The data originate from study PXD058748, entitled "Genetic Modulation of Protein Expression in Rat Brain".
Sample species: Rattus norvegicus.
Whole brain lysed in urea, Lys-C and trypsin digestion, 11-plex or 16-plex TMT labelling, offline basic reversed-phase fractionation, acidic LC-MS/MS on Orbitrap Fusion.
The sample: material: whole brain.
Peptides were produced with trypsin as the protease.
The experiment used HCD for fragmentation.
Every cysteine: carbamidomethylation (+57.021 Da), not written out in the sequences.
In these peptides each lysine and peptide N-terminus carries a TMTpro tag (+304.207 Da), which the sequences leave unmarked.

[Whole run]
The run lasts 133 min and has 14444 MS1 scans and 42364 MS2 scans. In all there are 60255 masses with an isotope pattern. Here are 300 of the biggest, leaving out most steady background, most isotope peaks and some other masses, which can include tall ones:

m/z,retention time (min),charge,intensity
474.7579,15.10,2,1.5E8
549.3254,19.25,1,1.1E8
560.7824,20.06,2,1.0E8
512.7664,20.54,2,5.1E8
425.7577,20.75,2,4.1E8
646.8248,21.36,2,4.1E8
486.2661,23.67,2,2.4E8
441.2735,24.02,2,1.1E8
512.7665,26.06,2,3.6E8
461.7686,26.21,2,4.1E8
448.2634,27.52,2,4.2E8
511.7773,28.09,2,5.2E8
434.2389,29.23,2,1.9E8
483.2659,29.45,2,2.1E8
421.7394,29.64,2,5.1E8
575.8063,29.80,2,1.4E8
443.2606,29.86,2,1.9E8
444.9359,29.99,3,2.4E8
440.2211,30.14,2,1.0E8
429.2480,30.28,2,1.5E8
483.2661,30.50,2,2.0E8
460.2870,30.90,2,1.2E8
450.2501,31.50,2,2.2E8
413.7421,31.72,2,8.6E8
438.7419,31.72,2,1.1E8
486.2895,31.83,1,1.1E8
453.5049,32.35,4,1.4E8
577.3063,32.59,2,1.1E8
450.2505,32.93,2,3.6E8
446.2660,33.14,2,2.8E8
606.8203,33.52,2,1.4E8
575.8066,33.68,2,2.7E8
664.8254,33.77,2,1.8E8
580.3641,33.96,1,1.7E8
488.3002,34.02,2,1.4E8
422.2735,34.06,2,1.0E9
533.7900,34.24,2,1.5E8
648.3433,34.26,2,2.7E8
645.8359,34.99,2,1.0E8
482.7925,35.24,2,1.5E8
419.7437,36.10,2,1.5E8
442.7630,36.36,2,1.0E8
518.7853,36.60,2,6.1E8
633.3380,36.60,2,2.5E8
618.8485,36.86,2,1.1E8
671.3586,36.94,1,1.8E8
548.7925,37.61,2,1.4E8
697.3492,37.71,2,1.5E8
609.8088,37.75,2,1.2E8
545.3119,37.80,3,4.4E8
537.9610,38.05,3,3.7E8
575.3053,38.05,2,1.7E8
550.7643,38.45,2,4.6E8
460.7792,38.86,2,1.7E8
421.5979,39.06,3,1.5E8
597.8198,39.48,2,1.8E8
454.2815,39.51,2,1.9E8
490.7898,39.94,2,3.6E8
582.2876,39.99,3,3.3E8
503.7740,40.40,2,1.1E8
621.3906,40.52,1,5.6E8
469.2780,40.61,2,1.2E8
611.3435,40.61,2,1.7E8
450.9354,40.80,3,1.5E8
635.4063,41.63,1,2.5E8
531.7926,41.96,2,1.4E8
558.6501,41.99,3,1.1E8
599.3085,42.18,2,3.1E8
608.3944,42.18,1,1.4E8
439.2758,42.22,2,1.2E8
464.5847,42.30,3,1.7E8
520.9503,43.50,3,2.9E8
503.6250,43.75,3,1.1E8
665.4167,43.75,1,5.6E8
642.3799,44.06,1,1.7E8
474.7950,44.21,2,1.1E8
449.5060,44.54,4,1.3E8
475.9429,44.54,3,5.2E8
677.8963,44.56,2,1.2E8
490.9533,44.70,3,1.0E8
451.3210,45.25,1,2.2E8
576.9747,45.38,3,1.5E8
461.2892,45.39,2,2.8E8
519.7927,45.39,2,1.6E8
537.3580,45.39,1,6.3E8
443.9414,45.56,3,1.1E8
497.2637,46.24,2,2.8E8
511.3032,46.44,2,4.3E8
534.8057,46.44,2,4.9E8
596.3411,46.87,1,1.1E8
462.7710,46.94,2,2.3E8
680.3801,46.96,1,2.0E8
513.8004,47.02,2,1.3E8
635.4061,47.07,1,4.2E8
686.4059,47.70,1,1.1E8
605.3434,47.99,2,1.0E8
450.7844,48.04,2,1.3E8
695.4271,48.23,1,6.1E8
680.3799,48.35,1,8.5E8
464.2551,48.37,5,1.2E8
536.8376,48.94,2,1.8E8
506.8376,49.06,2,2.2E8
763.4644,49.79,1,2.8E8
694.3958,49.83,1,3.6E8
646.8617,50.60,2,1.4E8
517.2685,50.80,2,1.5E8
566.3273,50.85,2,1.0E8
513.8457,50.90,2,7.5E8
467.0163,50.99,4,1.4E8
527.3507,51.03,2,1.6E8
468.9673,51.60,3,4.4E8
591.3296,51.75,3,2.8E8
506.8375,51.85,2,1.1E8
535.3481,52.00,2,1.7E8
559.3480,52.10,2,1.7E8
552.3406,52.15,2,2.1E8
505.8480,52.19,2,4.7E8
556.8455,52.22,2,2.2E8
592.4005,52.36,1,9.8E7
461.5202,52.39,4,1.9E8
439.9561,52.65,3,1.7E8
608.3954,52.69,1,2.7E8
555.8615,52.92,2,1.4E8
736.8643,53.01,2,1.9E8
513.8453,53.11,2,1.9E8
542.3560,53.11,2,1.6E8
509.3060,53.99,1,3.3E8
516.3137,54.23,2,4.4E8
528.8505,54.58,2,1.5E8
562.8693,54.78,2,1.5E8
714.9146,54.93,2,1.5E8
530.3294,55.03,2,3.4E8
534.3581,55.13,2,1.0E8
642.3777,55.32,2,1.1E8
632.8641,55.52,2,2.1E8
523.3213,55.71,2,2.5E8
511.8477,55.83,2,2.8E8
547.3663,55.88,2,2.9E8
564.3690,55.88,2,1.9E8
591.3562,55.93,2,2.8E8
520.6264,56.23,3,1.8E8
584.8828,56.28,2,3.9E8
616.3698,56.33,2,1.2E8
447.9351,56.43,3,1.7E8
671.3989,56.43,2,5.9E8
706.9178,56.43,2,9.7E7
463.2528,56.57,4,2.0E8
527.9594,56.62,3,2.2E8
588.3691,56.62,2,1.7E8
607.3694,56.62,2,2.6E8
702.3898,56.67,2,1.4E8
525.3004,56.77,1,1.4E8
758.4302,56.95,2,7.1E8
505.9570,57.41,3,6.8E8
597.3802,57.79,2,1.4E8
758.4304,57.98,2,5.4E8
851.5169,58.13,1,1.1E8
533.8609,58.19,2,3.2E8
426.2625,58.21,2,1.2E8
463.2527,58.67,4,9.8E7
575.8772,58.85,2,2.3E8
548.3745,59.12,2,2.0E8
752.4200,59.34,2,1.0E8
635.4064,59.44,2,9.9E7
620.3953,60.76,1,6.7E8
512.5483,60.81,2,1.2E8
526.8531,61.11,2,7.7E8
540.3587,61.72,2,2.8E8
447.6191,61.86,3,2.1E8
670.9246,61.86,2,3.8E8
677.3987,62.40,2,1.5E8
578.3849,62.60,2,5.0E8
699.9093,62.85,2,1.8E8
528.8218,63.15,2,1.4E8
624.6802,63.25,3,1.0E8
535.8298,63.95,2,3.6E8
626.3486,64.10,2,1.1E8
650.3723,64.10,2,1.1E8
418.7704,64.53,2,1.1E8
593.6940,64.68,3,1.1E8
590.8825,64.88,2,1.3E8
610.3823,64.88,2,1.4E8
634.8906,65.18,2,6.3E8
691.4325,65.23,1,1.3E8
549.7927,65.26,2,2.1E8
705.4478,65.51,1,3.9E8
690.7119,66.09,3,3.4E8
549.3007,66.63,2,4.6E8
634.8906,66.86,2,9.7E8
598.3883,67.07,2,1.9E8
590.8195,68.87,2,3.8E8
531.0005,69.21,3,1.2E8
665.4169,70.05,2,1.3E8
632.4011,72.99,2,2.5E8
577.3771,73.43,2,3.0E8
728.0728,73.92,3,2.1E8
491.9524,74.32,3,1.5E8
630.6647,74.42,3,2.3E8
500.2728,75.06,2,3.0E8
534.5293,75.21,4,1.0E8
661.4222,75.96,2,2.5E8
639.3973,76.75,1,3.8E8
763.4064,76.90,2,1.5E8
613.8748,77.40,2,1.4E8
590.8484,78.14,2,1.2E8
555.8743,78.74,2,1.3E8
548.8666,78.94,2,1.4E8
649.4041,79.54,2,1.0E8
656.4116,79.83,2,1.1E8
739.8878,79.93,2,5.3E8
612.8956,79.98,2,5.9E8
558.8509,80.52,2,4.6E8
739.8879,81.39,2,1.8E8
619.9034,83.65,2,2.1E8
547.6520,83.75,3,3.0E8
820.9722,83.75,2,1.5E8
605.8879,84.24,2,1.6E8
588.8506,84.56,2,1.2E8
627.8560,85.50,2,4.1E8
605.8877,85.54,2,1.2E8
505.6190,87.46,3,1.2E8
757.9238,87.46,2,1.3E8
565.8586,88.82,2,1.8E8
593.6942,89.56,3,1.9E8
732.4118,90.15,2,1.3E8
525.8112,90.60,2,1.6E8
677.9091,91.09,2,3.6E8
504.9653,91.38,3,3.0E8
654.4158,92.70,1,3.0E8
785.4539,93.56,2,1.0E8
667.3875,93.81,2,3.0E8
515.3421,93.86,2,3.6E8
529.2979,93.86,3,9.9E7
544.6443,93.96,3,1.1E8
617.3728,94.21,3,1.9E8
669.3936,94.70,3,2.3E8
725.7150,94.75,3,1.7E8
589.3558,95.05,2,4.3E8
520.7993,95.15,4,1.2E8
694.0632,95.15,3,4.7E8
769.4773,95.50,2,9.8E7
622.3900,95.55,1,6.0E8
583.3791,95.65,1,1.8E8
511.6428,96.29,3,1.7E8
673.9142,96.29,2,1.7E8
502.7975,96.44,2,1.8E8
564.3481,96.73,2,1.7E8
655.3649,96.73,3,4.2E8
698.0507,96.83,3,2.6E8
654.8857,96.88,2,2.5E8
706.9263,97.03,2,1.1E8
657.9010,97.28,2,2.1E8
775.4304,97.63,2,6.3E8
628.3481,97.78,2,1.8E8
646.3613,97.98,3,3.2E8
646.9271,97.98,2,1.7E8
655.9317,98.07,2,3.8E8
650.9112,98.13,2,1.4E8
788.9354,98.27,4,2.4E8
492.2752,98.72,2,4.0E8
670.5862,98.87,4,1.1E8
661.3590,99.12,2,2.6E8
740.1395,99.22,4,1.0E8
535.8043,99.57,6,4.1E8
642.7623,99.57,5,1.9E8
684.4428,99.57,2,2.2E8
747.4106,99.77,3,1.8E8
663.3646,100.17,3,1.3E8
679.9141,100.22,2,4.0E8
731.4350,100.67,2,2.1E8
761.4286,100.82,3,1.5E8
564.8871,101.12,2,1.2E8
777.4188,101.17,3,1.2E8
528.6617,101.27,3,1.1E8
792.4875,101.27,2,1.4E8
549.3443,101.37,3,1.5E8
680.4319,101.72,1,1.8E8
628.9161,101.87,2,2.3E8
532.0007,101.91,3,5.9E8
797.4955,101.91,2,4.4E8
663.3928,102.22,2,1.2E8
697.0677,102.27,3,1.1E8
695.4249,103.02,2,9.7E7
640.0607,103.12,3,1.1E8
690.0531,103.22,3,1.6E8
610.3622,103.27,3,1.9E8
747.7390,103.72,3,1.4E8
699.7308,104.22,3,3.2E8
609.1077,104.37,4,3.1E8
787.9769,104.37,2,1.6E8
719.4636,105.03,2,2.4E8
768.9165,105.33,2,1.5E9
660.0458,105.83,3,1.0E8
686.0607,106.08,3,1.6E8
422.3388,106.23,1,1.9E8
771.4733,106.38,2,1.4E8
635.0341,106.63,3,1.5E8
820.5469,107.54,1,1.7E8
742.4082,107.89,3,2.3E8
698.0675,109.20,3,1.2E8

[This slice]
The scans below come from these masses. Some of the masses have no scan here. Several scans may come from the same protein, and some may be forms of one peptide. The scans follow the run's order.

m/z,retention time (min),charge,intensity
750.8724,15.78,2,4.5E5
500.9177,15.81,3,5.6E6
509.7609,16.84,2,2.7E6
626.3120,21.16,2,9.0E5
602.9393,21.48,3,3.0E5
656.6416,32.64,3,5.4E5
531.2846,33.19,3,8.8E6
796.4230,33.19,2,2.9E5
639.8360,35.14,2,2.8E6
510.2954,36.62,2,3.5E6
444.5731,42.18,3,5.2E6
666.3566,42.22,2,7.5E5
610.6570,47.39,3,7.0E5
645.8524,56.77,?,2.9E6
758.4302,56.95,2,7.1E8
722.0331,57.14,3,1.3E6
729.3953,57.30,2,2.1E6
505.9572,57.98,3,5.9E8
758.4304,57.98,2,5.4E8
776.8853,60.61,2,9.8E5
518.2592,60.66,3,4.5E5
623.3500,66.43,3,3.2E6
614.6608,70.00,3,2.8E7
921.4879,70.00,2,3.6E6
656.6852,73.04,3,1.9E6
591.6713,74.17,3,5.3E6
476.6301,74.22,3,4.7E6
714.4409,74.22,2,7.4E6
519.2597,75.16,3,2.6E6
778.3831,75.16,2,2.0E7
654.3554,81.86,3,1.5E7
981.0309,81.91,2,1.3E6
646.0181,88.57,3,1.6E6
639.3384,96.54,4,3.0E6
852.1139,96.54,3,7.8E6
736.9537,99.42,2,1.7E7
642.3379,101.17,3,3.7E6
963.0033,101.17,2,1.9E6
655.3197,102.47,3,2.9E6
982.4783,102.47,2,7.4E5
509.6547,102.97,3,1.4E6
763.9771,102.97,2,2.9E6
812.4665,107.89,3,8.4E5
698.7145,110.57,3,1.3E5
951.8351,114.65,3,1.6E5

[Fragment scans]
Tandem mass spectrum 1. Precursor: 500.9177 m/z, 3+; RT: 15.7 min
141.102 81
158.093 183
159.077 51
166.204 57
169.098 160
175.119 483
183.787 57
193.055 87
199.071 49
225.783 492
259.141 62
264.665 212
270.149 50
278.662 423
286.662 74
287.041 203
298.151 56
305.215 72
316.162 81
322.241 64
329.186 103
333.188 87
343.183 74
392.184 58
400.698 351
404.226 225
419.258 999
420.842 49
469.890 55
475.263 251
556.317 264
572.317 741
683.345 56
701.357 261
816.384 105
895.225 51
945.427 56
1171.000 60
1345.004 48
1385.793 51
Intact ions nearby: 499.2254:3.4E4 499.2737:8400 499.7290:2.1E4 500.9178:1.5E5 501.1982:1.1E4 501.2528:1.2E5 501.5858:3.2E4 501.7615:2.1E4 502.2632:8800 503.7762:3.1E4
Assignment: NHEDEPAAGTR - very strong
Ions assigned: 175.119 -> y1; 333.188 -> y3; 404.226 -> y4; 475.263 -> y5; 572.317 -> y6; 286.662 -> y6++; 701.357 -> y7; 816.384 -> y8; 945.427 -> y9; 419.258 -> b1; 556.317 -> b2; 278.662 -> b2++; 343.183 -> b3++; 400.698 -> b4++; 158.093 -> y1-NH3; 259.141 -> y2-NH3; 316.162 -> y3-NH3; 683.345 -> y7-H2O; 270.149 -> b2-NH3++; 392.184 -> b4-NH3++; 141.102 -> int(PA-CO); 159.077 -> int(GT); 169.098 -> int(PA); 305.215 -> tag ion

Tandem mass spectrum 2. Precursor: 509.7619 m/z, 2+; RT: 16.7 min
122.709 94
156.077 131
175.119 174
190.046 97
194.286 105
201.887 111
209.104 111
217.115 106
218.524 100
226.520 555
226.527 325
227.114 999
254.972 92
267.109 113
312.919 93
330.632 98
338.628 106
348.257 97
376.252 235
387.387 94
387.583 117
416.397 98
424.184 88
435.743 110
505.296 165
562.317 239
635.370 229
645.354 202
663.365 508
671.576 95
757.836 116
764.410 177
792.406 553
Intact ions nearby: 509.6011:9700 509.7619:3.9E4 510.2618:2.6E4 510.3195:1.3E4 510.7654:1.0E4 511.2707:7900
Assignment: AEGTEHA - strong
Ions assigned: 227.114 -> y2; 376.252 -> b1; 505.296 -> b2; 562.317 -> b3; 663.365 -> b4; 792.406 -> b5; 209.104 -> y2-H2O; 645.354 -> b4-H2O; 348.257 -> a1; 635.370 -> a4; 764.410 -> a5; 267.109 -> int(EH)

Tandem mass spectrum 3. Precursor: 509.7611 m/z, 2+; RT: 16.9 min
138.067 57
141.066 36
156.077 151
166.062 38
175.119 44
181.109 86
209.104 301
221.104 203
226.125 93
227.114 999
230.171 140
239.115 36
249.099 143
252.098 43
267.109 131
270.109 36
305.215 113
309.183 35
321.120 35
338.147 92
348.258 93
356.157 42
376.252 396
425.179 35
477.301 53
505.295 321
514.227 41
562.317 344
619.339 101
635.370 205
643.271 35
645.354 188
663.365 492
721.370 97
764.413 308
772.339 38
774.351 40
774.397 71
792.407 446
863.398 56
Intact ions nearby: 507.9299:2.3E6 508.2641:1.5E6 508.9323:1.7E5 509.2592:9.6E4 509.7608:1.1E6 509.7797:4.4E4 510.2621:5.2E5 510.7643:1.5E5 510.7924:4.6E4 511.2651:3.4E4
Same precursor as scan 2 and at about the same time. Shared peaks include scan 2's b1, b2, b3, b4, b5 and y2.
Assignment: AEGTEHA - very strong
Ions assigned: 227.114 -> y2; 356.157 -> y3; 514.227 -> y5; 643.271 -> y6; 376.252 -> b1; 505.295 -> b2; 562.317 -> b3; 663.365 -> b4; 792.407 -> b5; 209.104 -> y2-H2O; 338.147 -> y3-H2O; 645.354 -> b4-H2O; 774.397 -> b5-H2O; 348.258 -> a1; 477.301 -> a2; 635.370 -> a4; 764.413 -> a5; 239.115 -> int(EH-CO); 249.099 -> int(EH-H2O); 267.109 -> int(EH); 425.179 -> int(GTEH); 305.215 -> tag ion

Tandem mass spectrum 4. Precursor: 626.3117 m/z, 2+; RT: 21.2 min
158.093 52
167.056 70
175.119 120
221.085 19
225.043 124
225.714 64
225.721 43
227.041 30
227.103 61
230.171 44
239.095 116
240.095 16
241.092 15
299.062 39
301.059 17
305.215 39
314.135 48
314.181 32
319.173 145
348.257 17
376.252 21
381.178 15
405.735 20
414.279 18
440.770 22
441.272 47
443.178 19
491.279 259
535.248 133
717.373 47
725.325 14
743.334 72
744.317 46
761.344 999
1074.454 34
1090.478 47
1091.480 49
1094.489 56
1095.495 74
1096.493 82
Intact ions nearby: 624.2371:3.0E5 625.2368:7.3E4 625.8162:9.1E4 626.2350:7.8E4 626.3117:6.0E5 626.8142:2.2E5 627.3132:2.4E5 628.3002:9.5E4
Assignment: ADPESEGSR - very strong
Ions assigned: 175.119 -> y1; 319.173 -> y3; 535.248 -> y5; 761.344 -> y7; 381.178 -> y7++; 376.252 -> b1; 491.279 -> b2; 717.373 -> b4; 158.093 -> y1-NH3; 743.334 -> y7-H2O; 744.317 -> y7-NH3; 348.257 -> a1; 227.103 -> int(PE); 314.135 -> int(PES); 443.178 -> int(PESE); 305.215 -> tag ion

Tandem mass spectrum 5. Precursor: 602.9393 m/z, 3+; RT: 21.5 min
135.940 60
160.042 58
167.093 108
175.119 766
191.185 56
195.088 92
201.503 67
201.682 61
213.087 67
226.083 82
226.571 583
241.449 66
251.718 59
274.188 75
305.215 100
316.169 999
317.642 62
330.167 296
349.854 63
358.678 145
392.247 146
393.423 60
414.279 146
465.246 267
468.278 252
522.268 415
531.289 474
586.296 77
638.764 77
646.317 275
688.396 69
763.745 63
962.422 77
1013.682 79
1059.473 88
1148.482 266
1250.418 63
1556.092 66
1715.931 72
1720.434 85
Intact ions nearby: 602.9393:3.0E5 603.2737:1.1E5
Assignment: CGHGENSDDLNER - very strong
Ions assigned: 175.119 -> y1; 531.289 -> y4; 646.317 -> y5; 962.422 -> y8; 1148.482 -> y10; 465.246 -> b1; 522.268 -> b2; 330.167 -> b3++; 358.678 -> b4++; 638.764 -> b9++; 167.093 -> int(GH-CO); 195.088 -> int(GH); 305.215 -> tag ion

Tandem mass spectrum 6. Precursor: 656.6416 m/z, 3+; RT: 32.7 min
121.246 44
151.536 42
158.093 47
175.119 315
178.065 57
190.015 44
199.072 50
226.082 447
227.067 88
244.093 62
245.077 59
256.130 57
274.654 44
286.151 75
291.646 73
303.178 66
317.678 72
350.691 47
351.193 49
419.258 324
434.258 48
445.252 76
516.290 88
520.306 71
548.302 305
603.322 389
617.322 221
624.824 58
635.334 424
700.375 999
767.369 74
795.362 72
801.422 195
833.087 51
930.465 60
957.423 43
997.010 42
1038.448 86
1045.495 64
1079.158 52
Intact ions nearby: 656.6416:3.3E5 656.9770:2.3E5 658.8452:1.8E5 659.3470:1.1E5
Assignment: NESCQDETPSAAAQR - very strong
Ions assigned: 175.119 -> y1; 303.178 -> y2; 445.252 -> y4; 516.290 -> y5; 603.322 -> y6; 700.375 -> y7; 350.691 -> y7++; 801.422 -> y8; 930.465 -> y9; 1045.495 -> y10; 419.258 -> b1; 548.302 -> b2; 635.334 -> b3; 795.362 -> b4; 1038.448 -> b6; 158.093 -> y1-NH3; 286.151 -> y2-NH3; 617.322 -> b3-H2O; 520.306 -> a2; 767.369 -> a4; 227.067 -> int(DE-H2O); 244.093 -> int(QD); 245.077 -> int(DE); 256.130 -> int(PSA)

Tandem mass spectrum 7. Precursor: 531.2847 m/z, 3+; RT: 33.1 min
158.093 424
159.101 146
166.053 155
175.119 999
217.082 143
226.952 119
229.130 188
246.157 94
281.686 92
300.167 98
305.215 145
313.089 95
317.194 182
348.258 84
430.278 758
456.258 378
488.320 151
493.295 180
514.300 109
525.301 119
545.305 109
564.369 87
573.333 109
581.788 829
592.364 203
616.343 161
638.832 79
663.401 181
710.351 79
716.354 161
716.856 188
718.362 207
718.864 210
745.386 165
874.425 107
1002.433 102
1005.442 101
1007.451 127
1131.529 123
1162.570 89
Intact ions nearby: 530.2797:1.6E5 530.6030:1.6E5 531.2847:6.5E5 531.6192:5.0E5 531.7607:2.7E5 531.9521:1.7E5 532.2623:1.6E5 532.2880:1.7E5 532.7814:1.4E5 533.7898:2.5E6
Assignment: REQEEADIAAR - very strong
Ions assigned: 175.119 -> y1; 246.157 -> y2; 317.194 -> y3; 159.101 -> y3++; 430.278 -> y4; 545.305 -> y5; 616.343 -> y6; 745.386 -> y7; 874.425 -> y8; 1131.529 -> y10; 1162.570 -> b7; 581.788 -> b7++; 158.093 -> y1-NH3; 229.130 -> y2-NH3; 300.167 -> y3-NH3; 573.333 -> b2-NH3; 305.215 -> tag ion

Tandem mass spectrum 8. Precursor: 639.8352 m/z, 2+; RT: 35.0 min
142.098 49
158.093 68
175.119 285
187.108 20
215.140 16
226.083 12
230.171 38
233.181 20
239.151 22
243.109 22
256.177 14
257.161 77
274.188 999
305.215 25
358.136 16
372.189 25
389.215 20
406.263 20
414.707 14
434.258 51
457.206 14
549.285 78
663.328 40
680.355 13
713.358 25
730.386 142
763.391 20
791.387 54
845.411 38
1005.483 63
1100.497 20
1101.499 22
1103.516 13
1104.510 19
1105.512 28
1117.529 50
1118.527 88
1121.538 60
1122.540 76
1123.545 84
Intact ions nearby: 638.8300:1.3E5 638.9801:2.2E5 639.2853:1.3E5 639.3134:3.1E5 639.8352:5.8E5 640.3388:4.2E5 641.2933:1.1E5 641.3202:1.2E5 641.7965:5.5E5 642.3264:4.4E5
Assignment: EDNQVDVR - very strong
Ions assigned: 175.119 -> y1; 274.188 -> y2; 389.215 -> y3; 730.386 -> y6; 845.411 -> y7; 434.258 -> b1; 549.285 -> b2; 663.328 -> b3; 791.387 -> b4; 1005.483 -> b6; 158.093 -> y1-NH3; 256.177 -> y2-H2O; 257.161 -> y2-NH3; 372.189 -> y3-NH3; 713.358 -> y6-NH3; 406.263 -> a1; 763.391 -> a4; 243.109 -> int(NQ); 358.136 -> int(DNQ); 457.206 -> int(DNQV); 305.215 -> tag ion

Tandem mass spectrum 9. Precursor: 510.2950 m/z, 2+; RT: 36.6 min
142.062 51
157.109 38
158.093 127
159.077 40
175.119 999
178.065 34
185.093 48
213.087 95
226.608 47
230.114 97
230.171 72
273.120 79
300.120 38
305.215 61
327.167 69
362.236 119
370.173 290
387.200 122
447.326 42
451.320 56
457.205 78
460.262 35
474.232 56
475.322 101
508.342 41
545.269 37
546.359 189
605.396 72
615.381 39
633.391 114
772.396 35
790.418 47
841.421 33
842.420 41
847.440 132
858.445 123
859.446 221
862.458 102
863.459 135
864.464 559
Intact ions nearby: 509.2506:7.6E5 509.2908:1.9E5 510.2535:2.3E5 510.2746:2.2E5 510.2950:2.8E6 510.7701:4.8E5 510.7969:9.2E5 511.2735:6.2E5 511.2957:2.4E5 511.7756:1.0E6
Assignment: GLASPDR - strong
Ions assigned: 175.119 -> y1; 387.200 -> y3; 474.232 -> y4; 545.269 -> y5; 362.236 -> b1; 475.322 -> b2; 546.359 -> b3; 633.391 -> b4; 157.109 -> y1-H2O; 158.093 -> y1-NH3; 273.120 -> y2-NH3; 370.173 -> y3-NH3; 457.205 -> y4-NH3; 615.381 -> b4-H2O; 447.326 -> a2; 605.396 -> a4; 159.077 -> int(AS); 185.093 -> int(SP); 213.087 -> int(PD); 300.120 -> int(SPD); 305.215 -> tag ion

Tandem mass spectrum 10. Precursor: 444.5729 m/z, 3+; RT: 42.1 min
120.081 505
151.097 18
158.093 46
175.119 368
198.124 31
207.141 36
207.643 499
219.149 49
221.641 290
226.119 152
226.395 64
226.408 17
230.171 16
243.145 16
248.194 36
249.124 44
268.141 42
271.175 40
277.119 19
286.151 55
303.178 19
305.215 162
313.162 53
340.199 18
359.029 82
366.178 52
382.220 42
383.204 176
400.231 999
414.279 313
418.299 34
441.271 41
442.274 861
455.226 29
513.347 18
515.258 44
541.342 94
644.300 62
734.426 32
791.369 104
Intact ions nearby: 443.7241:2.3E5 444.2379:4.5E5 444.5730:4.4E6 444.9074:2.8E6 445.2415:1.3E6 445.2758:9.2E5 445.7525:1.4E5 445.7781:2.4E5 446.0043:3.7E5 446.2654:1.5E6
Assignment: HVFEDPQR - very strong
Ions assigned: 175.119 -> y1; 303.178 -> y2; 400.231 -> y3; 515.258 -> y4; 644.300 -> y5; 791.369 -> y6; 442.274 -> b1; 221.641 -> b1++; 541.342 -> b2; 271.175 -> b2++; 158.093 -> y1-NH3; 286.151 -> y2-NH3; 382.220 -> y3-H2O; 383.204 -> y3-NH3; 414.279 -> a1; 513.347 -> a2; 198.124 -> int(PQ-CO); 226.119 -> int(PQ); 249.124 -> int(FE-CO); 277.119 -> int(FE); 120.081 -> imm. F; 305.215 -> tag ion

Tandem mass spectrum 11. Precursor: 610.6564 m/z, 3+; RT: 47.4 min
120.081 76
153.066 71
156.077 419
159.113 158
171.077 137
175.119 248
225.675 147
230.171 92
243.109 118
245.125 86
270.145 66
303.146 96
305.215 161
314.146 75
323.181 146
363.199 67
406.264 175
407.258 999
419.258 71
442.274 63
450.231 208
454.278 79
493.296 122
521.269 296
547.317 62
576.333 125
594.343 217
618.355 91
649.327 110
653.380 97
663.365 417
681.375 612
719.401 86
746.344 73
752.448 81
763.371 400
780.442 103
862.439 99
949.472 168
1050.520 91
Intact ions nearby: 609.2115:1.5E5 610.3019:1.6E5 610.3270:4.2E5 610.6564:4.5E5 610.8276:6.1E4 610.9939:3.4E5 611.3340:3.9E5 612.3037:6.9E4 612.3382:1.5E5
Assignment: TSTSVTSVNQASTSR - very strong
Ions assigned: 175.119 -> y1; 363.199 -> y3; 450.231 -> y4; 521.269 -> y5; 649.327 -> y6; 763.371 -> y7; 862.439 -> y8; 949.472 -> y9; 1050.520 -> y10; 406.264 -> b1; 493.296 -> b2; 594.343 -> b3; 681.375 -> b4; 780.442 -> b5; 245.125 -> y2-NH3; 746.344 -> y7-NH3; 576.333 -> b3-H2O; 663.365 -> b4-H2O; 653.380 -> a4; 752.448 -> a5; 243.109 -> int(NQ); 314.146 -> int(NQA); 305.215 -> tag ion

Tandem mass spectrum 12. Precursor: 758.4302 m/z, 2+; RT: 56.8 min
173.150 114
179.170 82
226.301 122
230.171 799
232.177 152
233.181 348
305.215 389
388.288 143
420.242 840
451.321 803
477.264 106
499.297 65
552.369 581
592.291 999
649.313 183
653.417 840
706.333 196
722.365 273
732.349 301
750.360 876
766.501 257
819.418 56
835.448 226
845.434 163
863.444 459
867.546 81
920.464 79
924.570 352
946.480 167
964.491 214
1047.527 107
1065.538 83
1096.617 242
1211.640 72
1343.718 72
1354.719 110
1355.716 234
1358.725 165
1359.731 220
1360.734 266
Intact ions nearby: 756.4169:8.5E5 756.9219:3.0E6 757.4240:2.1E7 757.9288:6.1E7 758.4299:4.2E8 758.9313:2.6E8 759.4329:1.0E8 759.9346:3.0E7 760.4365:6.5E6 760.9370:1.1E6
Assignment: DGDGTITTK - very strong
Ions assigned: 451.321 -> y1; 552.369 -> y2; 653.417 -> y3; 766.501 -> y4; 867.546 -> y5; 924.570 -> y6; 1096.617 -> y8; 420.242 -> b1; 477.264 -> b2; 592.291 -> b3; 649.313 -> b4; 750.360 -> b5; 863.444 -> b6; 964.491 -> b7; 1065.538 -> b8; 732.349 -> b5-H2O; 845.434 -> b6-H2O; 946.480 -> b7-H2O; 1047.527 -> b8-H2O; 722.365 -> a5; 835.448 -> a6; 305.215 -> tag ion

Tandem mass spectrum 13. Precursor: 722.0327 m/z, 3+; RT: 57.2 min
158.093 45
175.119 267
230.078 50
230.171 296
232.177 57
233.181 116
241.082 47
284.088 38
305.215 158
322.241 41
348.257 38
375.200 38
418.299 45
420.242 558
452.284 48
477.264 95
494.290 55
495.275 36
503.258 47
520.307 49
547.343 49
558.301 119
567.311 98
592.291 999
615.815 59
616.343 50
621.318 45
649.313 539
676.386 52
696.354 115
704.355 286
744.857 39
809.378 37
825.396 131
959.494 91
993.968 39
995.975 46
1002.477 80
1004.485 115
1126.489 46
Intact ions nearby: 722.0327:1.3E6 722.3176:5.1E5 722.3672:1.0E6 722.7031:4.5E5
Assignment: LEEEEDRSQQLQAER - very strong
Ions assigned: 175.119 -> y1; 375.200 -> y3; 503.258 -> y4; 616.343 -> y5; 959.494 -> y8; 558.301 -> y9++; 615.815 -> y10++; 744.857 -> y12++; 809.378 -> y13++; 418.299 -> b1; 547.343 -> b2; 676.386 -> b3; 158.093 -> y1-NH3; 305.215 -> tag ion

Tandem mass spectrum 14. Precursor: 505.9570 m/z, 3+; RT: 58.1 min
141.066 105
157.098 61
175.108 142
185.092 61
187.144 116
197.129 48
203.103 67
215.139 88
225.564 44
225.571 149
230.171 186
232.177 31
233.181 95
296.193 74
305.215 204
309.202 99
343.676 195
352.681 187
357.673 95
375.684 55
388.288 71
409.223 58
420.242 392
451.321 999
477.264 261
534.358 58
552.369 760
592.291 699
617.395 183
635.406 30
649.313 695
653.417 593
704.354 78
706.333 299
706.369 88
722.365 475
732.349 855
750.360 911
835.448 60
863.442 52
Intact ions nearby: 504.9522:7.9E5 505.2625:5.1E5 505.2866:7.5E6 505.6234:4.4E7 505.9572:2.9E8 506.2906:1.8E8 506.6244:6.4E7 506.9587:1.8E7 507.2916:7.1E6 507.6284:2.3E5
The same neutral mass as scan 12, in a different charge state. Shared peaks include that scan's b2, b3, b4, b5, b6, y1, y2 and y3.
Assignment: DGDGTITTK - very strong
Ions assigned: 451.321 -> y1; 552.369 -> y2; 653.417 -> y3; 420.242 -> b1; 477.264 -> b2; 592.291 -> b3; 649.313 -> b4; 750.360 -> b5; 863.442 -> b6; 534.358 -> y2-H2O; 635.406 -> y3-H2O; 732.349 -> b5-H2O; 722.365 -> a5; 835.448 -> a6; 175.108 -> int(TT-CO); 185.092 -> int(TT-H2O); 187.144 -> int(TI-CO); 197.129 -> int(TI-H2O); 203.103 -> int(TT); 215.139 -> int(TI); 305.215 -> tag ion

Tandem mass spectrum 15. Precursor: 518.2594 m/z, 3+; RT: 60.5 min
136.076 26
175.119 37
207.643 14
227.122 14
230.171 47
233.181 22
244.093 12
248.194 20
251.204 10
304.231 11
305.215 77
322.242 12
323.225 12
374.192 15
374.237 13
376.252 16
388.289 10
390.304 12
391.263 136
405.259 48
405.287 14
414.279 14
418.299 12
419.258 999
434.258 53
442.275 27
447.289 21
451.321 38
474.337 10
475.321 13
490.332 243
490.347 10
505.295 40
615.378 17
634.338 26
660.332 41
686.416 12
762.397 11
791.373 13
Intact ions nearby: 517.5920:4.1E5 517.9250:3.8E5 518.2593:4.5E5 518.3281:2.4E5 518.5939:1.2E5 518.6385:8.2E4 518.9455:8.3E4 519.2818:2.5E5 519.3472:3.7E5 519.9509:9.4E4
Assignment: EAEQMGGELER - strong
Ions assigned: 175.119 -> y1; 660.332 -> y6; 791.373 -> y7; 434.258 -> b1; 505.295 -> b2; 634.338 -> b3; 762.397 -> b4; 305.215 -> tag ion

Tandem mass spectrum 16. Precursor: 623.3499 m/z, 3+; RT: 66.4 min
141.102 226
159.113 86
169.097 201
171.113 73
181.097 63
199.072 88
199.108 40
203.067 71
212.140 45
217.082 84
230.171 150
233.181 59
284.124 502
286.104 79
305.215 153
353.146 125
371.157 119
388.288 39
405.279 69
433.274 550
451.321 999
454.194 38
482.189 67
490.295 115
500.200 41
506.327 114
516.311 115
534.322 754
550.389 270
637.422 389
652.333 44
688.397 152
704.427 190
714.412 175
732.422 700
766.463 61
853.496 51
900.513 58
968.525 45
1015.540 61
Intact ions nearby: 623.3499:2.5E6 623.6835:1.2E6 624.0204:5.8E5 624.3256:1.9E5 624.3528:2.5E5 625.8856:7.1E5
Assignment: QTPTPADSESVK - very strong
Ions assigned: 451.321 -> y1; 550.389 -> y2; 637.422 -> y3; 766.463 -> y4; 853.496 -> y5; 968.525 -> y6; 433.274 -> b1; 534.322 -> b2; 732.422 -> b4; 900.513 -> b6; 1015.540 -> b7; 516.311 -> b2-H2O; 714.412 -> b4-H2O; 405.279 -> a1; 506.327 -> a2; 704.427 -> a4; 141.102 -> int(PA-CO); 169.097 -> int(PA); 171.113 -> int(TP-CO); 181.097 -> int(TP-H2O); 199.072 -> int(SE-H2O); 199.108 -> int(TP); 203.067 -> int(DS); 217.082 -> int(SE); 284.124 -> int(PAD); 371.157 -> int(PADS); 500.200 -> int(PADSE); 305.215 -> tag ion

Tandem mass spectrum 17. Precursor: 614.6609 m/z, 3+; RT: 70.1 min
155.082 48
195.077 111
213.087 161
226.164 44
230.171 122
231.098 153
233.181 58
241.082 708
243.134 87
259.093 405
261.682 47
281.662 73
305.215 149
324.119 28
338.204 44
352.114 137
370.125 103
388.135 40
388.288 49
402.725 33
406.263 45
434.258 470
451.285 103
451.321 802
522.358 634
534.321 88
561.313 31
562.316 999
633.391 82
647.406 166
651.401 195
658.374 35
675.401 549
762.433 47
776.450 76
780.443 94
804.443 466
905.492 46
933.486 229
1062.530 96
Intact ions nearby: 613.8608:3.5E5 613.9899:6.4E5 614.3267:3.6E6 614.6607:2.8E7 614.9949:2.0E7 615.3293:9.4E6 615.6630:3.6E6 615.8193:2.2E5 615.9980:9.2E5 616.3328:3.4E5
Assignment: EQLEEEEEAK - very strong
Ions assigned: 451.321 -> y1; 226.164 -> y1++; 522.358 -> y2; 261.682 -> y2++; 651.401 -> y3; 780.443 -> y4; 434.258 -> b1; 562.316 -> b2; 675.401 -> b3; 804.443 -> b4; 933.486 -> b5; 1062.530 -> b6; 633.391 -> y3-H2O; 762.433 -> y4-H2O; 658.374 -> b3-NH3; 406.263 -> a1; 534.321 -> a2; 647.406 -> a3; 776.450 -> a4; 905.492 -> a5; 231.098 -> int(EE-CO); 241.082 -> int(EE-H2O); 243.134 -> int(LE); 259.093 -> int(EE); 370.125 -> int(EEE-H2O); 388.135 -> int(EEE); 305.215 -> tag ion

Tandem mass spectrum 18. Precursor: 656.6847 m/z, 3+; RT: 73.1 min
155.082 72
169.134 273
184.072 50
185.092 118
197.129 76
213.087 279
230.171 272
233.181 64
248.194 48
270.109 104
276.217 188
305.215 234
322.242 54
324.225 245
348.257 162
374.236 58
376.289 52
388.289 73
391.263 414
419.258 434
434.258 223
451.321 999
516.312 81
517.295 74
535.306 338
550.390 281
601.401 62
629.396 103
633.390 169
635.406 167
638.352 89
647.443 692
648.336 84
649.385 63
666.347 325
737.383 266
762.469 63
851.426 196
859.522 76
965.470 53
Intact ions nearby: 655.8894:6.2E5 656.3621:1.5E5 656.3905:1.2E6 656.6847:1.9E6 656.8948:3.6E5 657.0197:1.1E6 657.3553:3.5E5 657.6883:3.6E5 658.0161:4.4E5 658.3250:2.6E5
Assignment: ETMANNSGPDPVK - very strong
Ions assigned: 451.321 -> y1; 550.390 -> y2; 647.443 -> y3; 324.225 -> y3++; 762.469 -> y4; 859.522 -> y5; 434.258 -> b1; 535.306 -> b2; 666.347 -> b3; 737.383 -> b4; 851.426 -> b5; 965.470 -> b6; 517.295 -> b2-H2O; 648.336 -> b3-H2O; 638.352 -> a3; 155.082 -> int(GP); 169.134 -> int(PV-CO); 185.092 -> int(PD-CO); 197.129 -> int(PV); 213.087 -> int(PD); 270.109 -> int(GPD); 305.215 -> tag ion

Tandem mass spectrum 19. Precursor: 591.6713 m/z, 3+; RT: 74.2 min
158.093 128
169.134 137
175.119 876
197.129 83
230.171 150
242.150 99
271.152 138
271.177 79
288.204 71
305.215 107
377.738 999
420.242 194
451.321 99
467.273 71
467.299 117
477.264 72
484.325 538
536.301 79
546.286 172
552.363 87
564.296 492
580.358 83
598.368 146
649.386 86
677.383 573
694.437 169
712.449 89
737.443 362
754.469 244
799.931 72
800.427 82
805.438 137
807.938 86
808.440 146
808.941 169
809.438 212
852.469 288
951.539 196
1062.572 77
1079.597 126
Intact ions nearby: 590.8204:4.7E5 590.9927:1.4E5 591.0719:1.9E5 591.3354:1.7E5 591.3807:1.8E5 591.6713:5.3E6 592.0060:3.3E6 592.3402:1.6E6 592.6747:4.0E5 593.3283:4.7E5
Assignment: DGSLQVDGGRPVLR - very strong
Ions assigned: 175.119 -> y1; 288.204 -> y2; 484.325 -> y4; 754.469 -> y7; 377.738 -> y7++; 420.242 -> b1; 477.264 -> b2; 564.296 -> b3; 677.383 -> b4; 805.438 -> b5; 158.093 -> y1-NH3; 271.177 -> y2-NH3; 467.299 -> y4-NH3; 737.443 -> y7-NH3; 852.469 -> y8-NH3; 951.539 -> y9-NH3; 1079.597 -> y10-NH3; 546.286 -> b3-H2O; 536.301 -> a3; 649.386 -> a4; 169.134 -> int(PV-CO); 197.129 -> int(PV); 242.150 -> int(LQ); 271.152 -> int(GGR); 305.215 -> tag ion

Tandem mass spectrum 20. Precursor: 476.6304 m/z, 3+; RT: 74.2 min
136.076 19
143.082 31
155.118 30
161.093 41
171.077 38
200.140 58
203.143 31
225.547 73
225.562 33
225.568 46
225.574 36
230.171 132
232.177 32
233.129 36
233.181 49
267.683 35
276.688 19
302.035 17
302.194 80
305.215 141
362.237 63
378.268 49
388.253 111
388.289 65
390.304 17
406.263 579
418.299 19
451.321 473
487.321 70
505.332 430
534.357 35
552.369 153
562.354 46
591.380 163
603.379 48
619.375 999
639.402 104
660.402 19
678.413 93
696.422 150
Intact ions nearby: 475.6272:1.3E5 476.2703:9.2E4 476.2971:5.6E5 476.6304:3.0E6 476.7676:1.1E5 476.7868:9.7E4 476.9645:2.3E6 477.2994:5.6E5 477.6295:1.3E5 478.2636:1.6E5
Assignment: TVNIGSTK - very strong
Ions assigned: 451.321 -> y1; 552.369 -> y2; 276.688 -> y2++; 639.402 -> y3; 696.422 -> y4; 406.263 -> b1; 505.332 -> b2; 619.375 -> b3; 534.357 -> y2-H2O; 267.683 -> y2-H2O++; 678.413 -> y4-H2O; 487.321 -> b2-H2O; 378.268 -> a1; 591.380 -> a3; 305.215 -> tag ion

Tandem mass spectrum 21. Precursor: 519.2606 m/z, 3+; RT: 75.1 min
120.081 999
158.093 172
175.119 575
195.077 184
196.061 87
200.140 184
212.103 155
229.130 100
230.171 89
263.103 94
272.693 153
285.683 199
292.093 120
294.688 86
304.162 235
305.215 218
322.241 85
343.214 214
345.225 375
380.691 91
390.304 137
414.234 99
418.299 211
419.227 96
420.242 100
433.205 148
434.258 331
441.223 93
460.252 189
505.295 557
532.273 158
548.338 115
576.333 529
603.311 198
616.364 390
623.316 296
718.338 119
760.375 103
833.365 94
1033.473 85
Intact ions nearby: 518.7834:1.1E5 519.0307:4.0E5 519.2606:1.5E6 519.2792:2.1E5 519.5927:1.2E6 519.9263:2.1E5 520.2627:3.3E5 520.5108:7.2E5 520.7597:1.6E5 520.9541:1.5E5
Assignment: EAAFDDAVEER - very strong
Ions assigned: 175.119 -> y1; 304.162 -> y2; 433.205 -> y3; 532.273 -> y4; 603.311 -> y5; 718.338 -> y6; 833.365 -> y7; 434.258 -> b1; 505.295 -> b2; 576.333 -> b3; 158.093 -> y1-NH3; 548.338 -> a3; 263.103 -> int(FD); 120.081 -> imm. F; 305.215 -> tag ion

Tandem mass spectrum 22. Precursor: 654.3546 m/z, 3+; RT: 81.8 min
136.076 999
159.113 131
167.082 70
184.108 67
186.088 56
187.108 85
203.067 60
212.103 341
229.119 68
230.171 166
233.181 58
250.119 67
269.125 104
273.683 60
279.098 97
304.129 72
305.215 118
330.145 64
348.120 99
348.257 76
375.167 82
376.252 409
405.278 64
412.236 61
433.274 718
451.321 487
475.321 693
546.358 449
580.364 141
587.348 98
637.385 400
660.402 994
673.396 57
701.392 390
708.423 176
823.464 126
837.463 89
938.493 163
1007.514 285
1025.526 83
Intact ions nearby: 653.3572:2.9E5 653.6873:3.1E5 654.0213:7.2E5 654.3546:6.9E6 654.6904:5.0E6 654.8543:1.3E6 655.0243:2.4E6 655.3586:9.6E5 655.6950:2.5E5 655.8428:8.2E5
Assignment: AVANYDSVEAGEK - very strong
Ions assigned: 451.321 -> y1; 580.364 -> y2; 637.385 -> y3; 708.423 -> y4; 837.463 -> y5; 376.252 -> b1; 475.321 -> b2; 546.358 -> b3; 660.402 -> b4; 823.464 -> b5; 938.493 -> b6; 1025.526 -> b7; 1007.514 -> b7-H2O; 348.257 -> a1; 159.113 -> int(SV-CO); 186.088 -> int(AN); 187.108 -> int(SV); 203.067 -> int(DS); 229.119 -> int(VE); 279.098 -> int(YD); 136.076 -> imm. Y; 305.215 -> tag ion

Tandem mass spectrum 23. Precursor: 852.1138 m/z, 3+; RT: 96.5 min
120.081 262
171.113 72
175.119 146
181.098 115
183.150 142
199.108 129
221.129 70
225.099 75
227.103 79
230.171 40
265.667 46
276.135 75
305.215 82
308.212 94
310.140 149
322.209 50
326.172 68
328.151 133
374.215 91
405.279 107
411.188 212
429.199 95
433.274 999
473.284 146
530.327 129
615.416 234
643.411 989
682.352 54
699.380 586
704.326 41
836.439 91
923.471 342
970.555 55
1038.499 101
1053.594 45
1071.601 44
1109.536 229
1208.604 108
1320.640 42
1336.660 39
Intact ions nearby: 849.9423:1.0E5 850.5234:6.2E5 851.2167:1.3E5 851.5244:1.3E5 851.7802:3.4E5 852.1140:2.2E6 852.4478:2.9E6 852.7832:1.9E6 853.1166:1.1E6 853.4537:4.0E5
Assignment: QPIPTETFQVADSHPEVAQR - very strong
Ions assigned: 175.119 -> y1; 374.215 -> y3; 473.284 -> y4; 699.380 -> y6; 836.439 -> y7; 923.471 -> y8; 1038.499 -> y9; 1109.536 -> y10; 1208.604 -> y11; 1336.660 -> y12; 433.274 -> b1; 530.327 -> b2; 643.411 -> b3; 970.555 -> b6; 1071.601 -> b7; 682.352 -> y6-NH3; 1053.594 -> b7-H2O; 405.279 -> a1; 615.416 -> a3; 171.113 -> int(VA); 181.098 -> int(PT-H2O); 199.108 -> int(PT); 225.099 -> int(SH); 227.103 -> int(PE); 276.135 -> int(FQ); 310.140 -> int(PTE-H2O); 326.172 -> int(PEV); 328.151 -> int(PTE); 429.199 -> int(PTET); 704.326 -> int(PTETFQ); 120.081 -> imm. F; 305.215 -> tag ion

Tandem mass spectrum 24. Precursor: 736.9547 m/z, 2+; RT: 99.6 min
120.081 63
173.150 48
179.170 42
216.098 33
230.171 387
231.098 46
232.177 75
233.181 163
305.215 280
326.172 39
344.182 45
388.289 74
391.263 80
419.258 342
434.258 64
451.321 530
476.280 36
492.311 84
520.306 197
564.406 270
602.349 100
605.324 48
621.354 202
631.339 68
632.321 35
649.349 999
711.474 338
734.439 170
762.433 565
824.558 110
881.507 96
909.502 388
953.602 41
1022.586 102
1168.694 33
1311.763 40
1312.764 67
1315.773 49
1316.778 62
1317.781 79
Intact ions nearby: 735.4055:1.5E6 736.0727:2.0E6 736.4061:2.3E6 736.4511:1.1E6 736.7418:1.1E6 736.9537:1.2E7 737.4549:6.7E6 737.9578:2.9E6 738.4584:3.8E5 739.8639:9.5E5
Assignment: NTEIFLK - very strong
Ions assigned: 451.321 -> y1; 564.406 -> y2; 711.474 -> y3; 824.558 -> y4; 953.602 -> y5; 419.258 -> b1; 520.306 -> b2; 649.349 -> b3; 762.433 -> b4; 909.502 -> b5; 1022.586 -> b6; 631.339 -> b3-H2O; 632.321 -> b3-NH3; 391.263 -> a1; 492.311 -> a2; 621.354 -> a3; 734.439 -> a4; 881.507 -> a5; 231.098 -> int(TE); 326.172 -> int(TEI-H2O); 344.182 -> int(TEI); 120.081 -> imm. F; 305.215 -> tag ion

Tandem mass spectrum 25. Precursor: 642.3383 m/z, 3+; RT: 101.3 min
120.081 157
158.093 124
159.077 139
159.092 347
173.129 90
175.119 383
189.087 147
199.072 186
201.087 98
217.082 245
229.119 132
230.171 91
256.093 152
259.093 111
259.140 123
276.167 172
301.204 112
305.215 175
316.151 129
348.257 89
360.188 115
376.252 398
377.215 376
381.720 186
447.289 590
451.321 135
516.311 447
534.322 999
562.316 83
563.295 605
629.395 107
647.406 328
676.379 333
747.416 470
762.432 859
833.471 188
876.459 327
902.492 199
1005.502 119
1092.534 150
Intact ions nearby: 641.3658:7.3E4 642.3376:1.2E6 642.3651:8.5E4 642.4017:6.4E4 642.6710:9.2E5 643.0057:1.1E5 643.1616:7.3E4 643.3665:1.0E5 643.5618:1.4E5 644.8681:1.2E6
Assignment: AASLDASEEALWTTR - very strong
Ions assigned: 175.119 -> y1; 276.167 -> y2; 377.215 -> y3; 563.295 -> y4; 676.379 -> y5; 747.416 -> y6; 876.459 -> y7; 1005.502 -> y8; 1092.534 -> y9; 376.252 -> b1; 447.289 -> b2; 534.322 -> b3; 647.406 -> b4; 762.432 -> b5; 833.471 -> b6; 158.093 -> y1-NH3; 259.140 -> y2-NH3; 360.188 -> y3-NH3; 516.311 -> b3-H2O; 629.395 -> b4-H2O; 902.492 -> b7-H2O; 348.257 -> a1; 159.077 -> int(AS); 189.087 -> int(SE-CO); 199.072 -> int(SE-H2O); 201.087 -> int(EA); 217.082 -> int(SE); 229.119 -> int(LD); 259.093 -> int(EE); 316.151 -> int(SLD); 159.092 -> imm. W; 305.215 -> tag ion

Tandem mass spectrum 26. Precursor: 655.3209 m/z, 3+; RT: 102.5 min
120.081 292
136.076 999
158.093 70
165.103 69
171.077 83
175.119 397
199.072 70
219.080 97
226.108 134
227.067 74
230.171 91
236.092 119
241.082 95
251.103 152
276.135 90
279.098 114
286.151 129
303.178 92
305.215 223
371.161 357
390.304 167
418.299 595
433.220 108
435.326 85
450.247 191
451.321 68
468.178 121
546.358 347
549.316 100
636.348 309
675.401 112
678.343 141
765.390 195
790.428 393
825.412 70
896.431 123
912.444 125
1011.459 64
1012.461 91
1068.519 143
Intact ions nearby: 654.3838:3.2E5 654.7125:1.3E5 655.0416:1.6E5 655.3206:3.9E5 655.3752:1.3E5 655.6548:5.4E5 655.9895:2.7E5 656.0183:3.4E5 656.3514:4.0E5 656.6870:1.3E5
Assignment: LQEDYDMESVFQR - very strong
Ions assigned: 175.119 -> y1; 303.178 -> y2; 450.247 -> y3; 549.316 -> y4; 636.348 -> y5; 765.390 -> y6; 896.431 -> y7; 1011.459 -> y8; 418.299 -> b1; 546.358 -> b2; 675.401 -> b3; 790.428 -> b4; 1068.519 -> b6; 158.093 -> y1-NH3; 286.151 -> y2-NH3; 433.220 -> y3-NH3; 390.304 -> a1; 251.103 -> int(DY-CO); 276.135 -> int(FQ); 279.098 -> int(DY); 120.081 -> imm. F; 136.076 -> imm. Y; 305.215 -> tag ion

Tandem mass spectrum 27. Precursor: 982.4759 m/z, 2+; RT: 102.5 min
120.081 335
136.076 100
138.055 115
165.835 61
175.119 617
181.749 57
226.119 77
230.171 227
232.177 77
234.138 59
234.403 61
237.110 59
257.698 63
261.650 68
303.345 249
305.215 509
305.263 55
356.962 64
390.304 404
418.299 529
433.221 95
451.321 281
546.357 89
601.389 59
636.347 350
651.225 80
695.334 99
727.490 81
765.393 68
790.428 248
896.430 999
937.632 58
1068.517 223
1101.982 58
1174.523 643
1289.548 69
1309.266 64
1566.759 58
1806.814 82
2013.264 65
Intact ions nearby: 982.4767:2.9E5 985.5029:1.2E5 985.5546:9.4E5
The same neutral mass as scan 26, in a different charge state and at about the same time. Shared peaks include scan 26's b1, b2, b4, b6, y1, y5, y6 and y7.
Assignment: LQEDYDMESVFQR - very strong
Ions assigned: 175.119 -> y1; 636.347 -> y5; 765.393 -> y6; 896.430 -> y7; 1174.523 -> y9; 1289.548 -> y10; 418.299 -> b1; 546.357 -> b2; 790.428 -> b4; 1068.517 -> b6; 433.221 -> y3-NH3; 390.304 -> a1; 120.081 -> imm. F; 136.076 -> imm. Y; 305.215 -> tag ion

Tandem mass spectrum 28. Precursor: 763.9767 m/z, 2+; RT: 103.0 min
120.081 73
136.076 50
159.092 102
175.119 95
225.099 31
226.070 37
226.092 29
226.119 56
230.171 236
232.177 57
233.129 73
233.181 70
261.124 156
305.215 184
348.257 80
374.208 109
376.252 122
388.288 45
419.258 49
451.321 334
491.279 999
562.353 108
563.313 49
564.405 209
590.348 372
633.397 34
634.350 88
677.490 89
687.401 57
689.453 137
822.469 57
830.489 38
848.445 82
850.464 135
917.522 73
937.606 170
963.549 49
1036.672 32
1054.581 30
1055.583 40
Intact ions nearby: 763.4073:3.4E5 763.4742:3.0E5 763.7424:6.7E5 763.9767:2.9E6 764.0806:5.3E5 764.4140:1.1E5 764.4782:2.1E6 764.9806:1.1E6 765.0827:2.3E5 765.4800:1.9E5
Assignment: ADVPYILK - very strong
Ions assigned: 451.321 -> y1; 564.405 -> y2; 677.490 -> y3; 937.606 -> y5; 1036.672 -> y6; 376.252 -> b1; 491.279 -> b2; 590.348 -> b3; 687.401 -> b4; 850.464 -> b5; 963.549 -> b6; 348.257 -> a1; 562.353 -> a3; 822.469 -> a5; 233.129 -> int(PY-CO); 261.124 -> int(PY); 374.208 -> int(PYI); 136.076 -> imm. Y; 305.215 -> tag ion

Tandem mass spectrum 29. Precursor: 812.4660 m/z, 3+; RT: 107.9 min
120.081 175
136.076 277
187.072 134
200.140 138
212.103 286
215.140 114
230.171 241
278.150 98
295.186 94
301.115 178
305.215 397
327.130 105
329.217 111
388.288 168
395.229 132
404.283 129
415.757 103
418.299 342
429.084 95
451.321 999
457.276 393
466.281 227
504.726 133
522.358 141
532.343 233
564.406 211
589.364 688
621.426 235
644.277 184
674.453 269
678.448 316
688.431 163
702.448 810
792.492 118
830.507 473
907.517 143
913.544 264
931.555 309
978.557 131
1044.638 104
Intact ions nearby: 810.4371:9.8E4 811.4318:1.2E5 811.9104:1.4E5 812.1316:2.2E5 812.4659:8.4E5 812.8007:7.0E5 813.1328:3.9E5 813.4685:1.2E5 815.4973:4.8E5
Assignment: LNGLQTLGENIADNGGLK - very strong
Ions assigned: 451.321 -> y1; 564.406 -> y2; 621.426 -> y3; 678.448 -> y4; 792.492 -> y5; 907.517 -> y6; 978.557 -> y7; 418.299 -> b1; 532.343 -> b2; 589.364 -> b3; 702.448 -> b4; 830.507 -> b5; 931.555 -> b6; 1044.638 -> b7; 913.544 -> b6-H2O; 674.453 -> a4; 187.072 -> int(GE); 215.140 -> int(TL); 301.115 -> int(GEN); 305.215 -> tag ion

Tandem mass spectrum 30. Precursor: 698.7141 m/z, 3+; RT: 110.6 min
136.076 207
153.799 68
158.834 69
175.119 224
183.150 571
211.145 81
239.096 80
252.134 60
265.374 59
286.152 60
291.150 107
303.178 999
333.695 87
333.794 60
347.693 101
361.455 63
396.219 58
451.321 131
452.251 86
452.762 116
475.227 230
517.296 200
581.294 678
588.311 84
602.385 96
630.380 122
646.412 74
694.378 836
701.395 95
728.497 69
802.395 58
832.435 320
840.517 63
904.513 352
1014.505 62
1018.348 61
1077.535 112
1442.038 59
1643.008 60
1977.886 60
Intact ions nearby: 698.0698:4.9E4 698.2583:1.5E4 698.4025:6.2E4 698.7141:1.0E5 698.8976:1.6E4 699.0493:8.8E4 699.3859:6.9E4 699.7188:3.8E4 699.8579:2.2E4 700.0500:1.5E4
Assignment: M(ox)ELPIISSAMLIGDQR - very strong
Ions assigned: 175.119 -> y1; 303.178 -> y2; 475.227 -> y4; 588.311 -> y5; 701.395 -> y6; 832.435 -> y7; 1077.535 -> y10; 452.251 -> b1; 581.294 -> b2; 694.378 -> b3; 904.513 -> b5; 286.152 -> y2-NH3; 517.296 -> b2-CH4SO; 630.380 -> b3-CH4SO; 840.517 -> b5-CH4SO; 183.150 -> int(LP-CO); 211.145 -> int(LP)

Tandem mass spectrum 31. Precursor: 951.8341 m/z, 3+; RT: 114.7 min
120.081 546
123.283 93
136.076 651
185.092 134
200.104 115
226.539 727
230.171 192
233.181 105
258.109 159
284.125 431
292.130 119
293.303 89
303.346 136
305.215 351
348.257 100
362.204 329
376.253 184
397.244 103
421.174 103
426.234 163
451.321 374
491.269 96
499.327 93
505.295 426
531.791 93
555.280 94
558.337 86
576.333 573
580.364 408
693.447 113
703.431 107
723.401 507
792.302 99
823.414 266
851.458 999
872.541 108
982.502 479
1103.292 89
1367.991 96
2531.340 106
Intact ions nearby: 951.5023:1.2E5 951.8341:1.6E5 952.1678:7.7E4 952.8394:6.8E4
Assignment: AEAFQMYQEAAQLDM(ox)LLEK - very strong
Ions assigned: 451.321 -> y1; 580.364 -> y2; 693.447 -> y3; 376.253 -> b1; 505.295 -> b2; 576.333 -> b3; 723.401 -> b4; 851.458 -> b5; 982.502 -> b6; 348.257 -> a1; 200.104 -> int(AQ); 258.109 -> int(QE); 292.130 -> int(YQ); 421.174 -> int(YQE); 120.081 -> imm. F; 136.076 -> imm. Y; 305.215 -> tag ion

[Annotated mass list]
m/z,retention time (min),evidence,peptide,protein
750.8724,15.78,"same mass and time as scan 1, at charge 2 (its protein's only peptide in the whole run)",NHEDEPAAGTR,Larp6 (rests on one peptide)
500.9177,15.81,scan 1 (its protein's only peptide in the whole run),NHEDEPAAGTR,Larp6 (rests on one peptide)
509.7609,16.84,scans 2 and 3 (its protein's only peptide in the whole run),AEGTEHA,Guk1 (rests on one peptide)
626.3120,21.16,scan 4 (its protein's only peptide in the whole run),ADPESEGSR,Pcnx2 (rests on one peptide)
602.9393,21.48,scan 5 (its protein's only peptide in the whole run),CGHGENSDDLNER,Mtmr3 (rests on one peptide)
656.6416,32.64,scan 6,NESCQDETPSAAAQR,Akap12
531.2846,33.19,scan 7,REQEEADIAAR,Sorbs1
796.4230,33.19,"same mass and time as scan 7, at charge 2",REQEEADIAAR,Sorbs1
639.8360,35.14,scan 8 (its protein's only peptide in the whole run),EDNQVDVR,Zmynd11 (rests on one peptide)
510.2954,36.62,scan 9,GLASPDR,Akap12
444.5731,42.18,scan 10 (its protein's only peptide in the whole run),HVFEDPQR,Peg10 (rests on one peptide)
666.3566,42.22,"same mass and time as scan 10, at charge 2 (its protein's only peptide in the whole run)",HVFEDPQR,Peg10 (rests on one peptide)
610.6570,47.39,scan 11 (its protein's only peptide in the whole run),TSTSVTSVNQASTSR,Gabbr2 (rests on one peptide)
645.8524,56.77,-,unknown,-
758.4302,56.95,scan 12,DGDGTITTK,Calm1
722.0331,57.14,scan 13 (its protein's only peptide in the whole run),LEEEEDRSQQLQAER,Myh11 (rests on one peptide)
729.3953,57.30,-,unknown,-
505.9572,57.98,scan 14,DGDGTITTK,Calm1
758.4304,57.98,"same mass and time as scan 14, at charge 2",DGDGTITTK,Calm1
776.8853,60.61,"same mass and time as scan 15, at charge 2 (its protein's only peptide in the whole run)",EAEQMGGELER,Numa1 (rests on one peptide)
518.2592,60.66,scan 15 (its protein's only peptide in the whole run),EAEQMGGELER,Numa1 (rests on one peptide)
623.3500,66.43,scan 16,QTPTPADSESVK,Dst
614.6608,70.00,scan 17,EQLEEEEEAK,a variant or close relative of Myh9
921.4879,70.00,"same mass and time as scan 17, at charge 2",EQLEEEEEAK,a variant or close relative of Myh9
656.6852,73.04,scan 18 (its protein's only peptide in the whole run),ETMANNSGPDPVK,Map7d1 (rests on one peptide)
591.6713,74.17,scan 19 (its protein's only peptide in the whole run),DGSLQVDGGRPVLR,Hspg2 (rests on one peptide)
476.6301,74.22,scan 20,TVNIGSTK,Sema7a
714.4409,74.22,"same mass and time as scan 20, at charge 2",TVNIGSTK,Sema7a
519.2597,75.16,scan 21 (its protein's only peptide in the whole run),EAAFDDAVEER,Rbbp7 (rests on one peptide)
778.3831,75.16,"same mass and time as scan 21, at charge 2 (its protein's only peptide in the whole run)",EAAFDDAVEER,Rbbp7 (rests on one peptide)
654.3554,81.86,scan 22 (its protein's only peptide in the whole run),AVANYDSVEAGEK,Hsd17b4 (rests on one peptide)
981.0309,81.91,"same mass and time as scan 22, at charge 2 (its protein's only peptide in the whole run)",AVANYDSVEAGEK,Hsd17b4 (rests on one peptide)
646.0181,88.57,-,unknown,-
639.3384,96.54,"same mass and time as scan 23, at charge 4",QPIPTETFQVADSHPEVAQR,Sema7a
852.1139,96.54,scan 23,QPIPTETFQVADSHPEVAQR,Sema7a
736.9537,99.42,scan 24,NTEIFLK,Dst
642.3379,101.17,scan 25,AASLDASEEALWTTR,Acsbg1
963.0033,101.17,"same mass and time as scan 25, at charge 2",AASLDASEEALWTTR,Acsbg1
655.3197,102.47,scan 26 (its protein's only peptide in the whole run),LQEDYDMESVFQR,Serpinb9 (rests on one peptide)
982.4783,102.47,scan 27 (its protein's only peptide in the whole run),LQEDYDMESVFQR,Serpinb9 (rests on one peptide)
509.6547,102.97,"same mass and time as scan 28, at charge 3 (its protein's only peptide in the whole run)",ADVPYILK,Cit (rests on one peptide)
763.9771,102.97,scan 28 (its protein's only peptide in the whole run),ADVPYILK,Cit (rests on one peptide)
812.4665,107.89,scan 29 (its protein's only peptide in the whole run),LNGLQTLGENIADNGGLK,Ece2 (rests on one peptide)
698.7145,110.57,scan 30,M(ox)ELPIISSAMLIGDQR,Acsbg1
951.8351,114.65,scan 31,AEAFQMYQEAAQLDM(ox)LLEK,Flot1

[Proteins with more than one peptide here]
- Scans 6 and 9: 2 peptides of A-kinase anchor protein 12 (Akap12, Q5QD51). These scans cover residues 1553-1574 of its 1687 residues.
- Scans 16 and 24: 2 peptides of Dystonin (Dst, A0A8I5ZQD4). These scans cover residues 3794-3800 and 4634-4645 of its 7701 residues.
- Scans 20 and 23: 2 peptides of Semaphorin-7A (Sema7a, A6J4Y5). These scans cover residues 107-114 and 369-388 of its 666 residues.
- Scans 25 and 30: 2 peptides of Long-chain-fatty-acid--CoA ligase ACSBG1 (Acsbg1, Q924N5). These scans cover residues 68-82 and 586-601 of its 721 residues.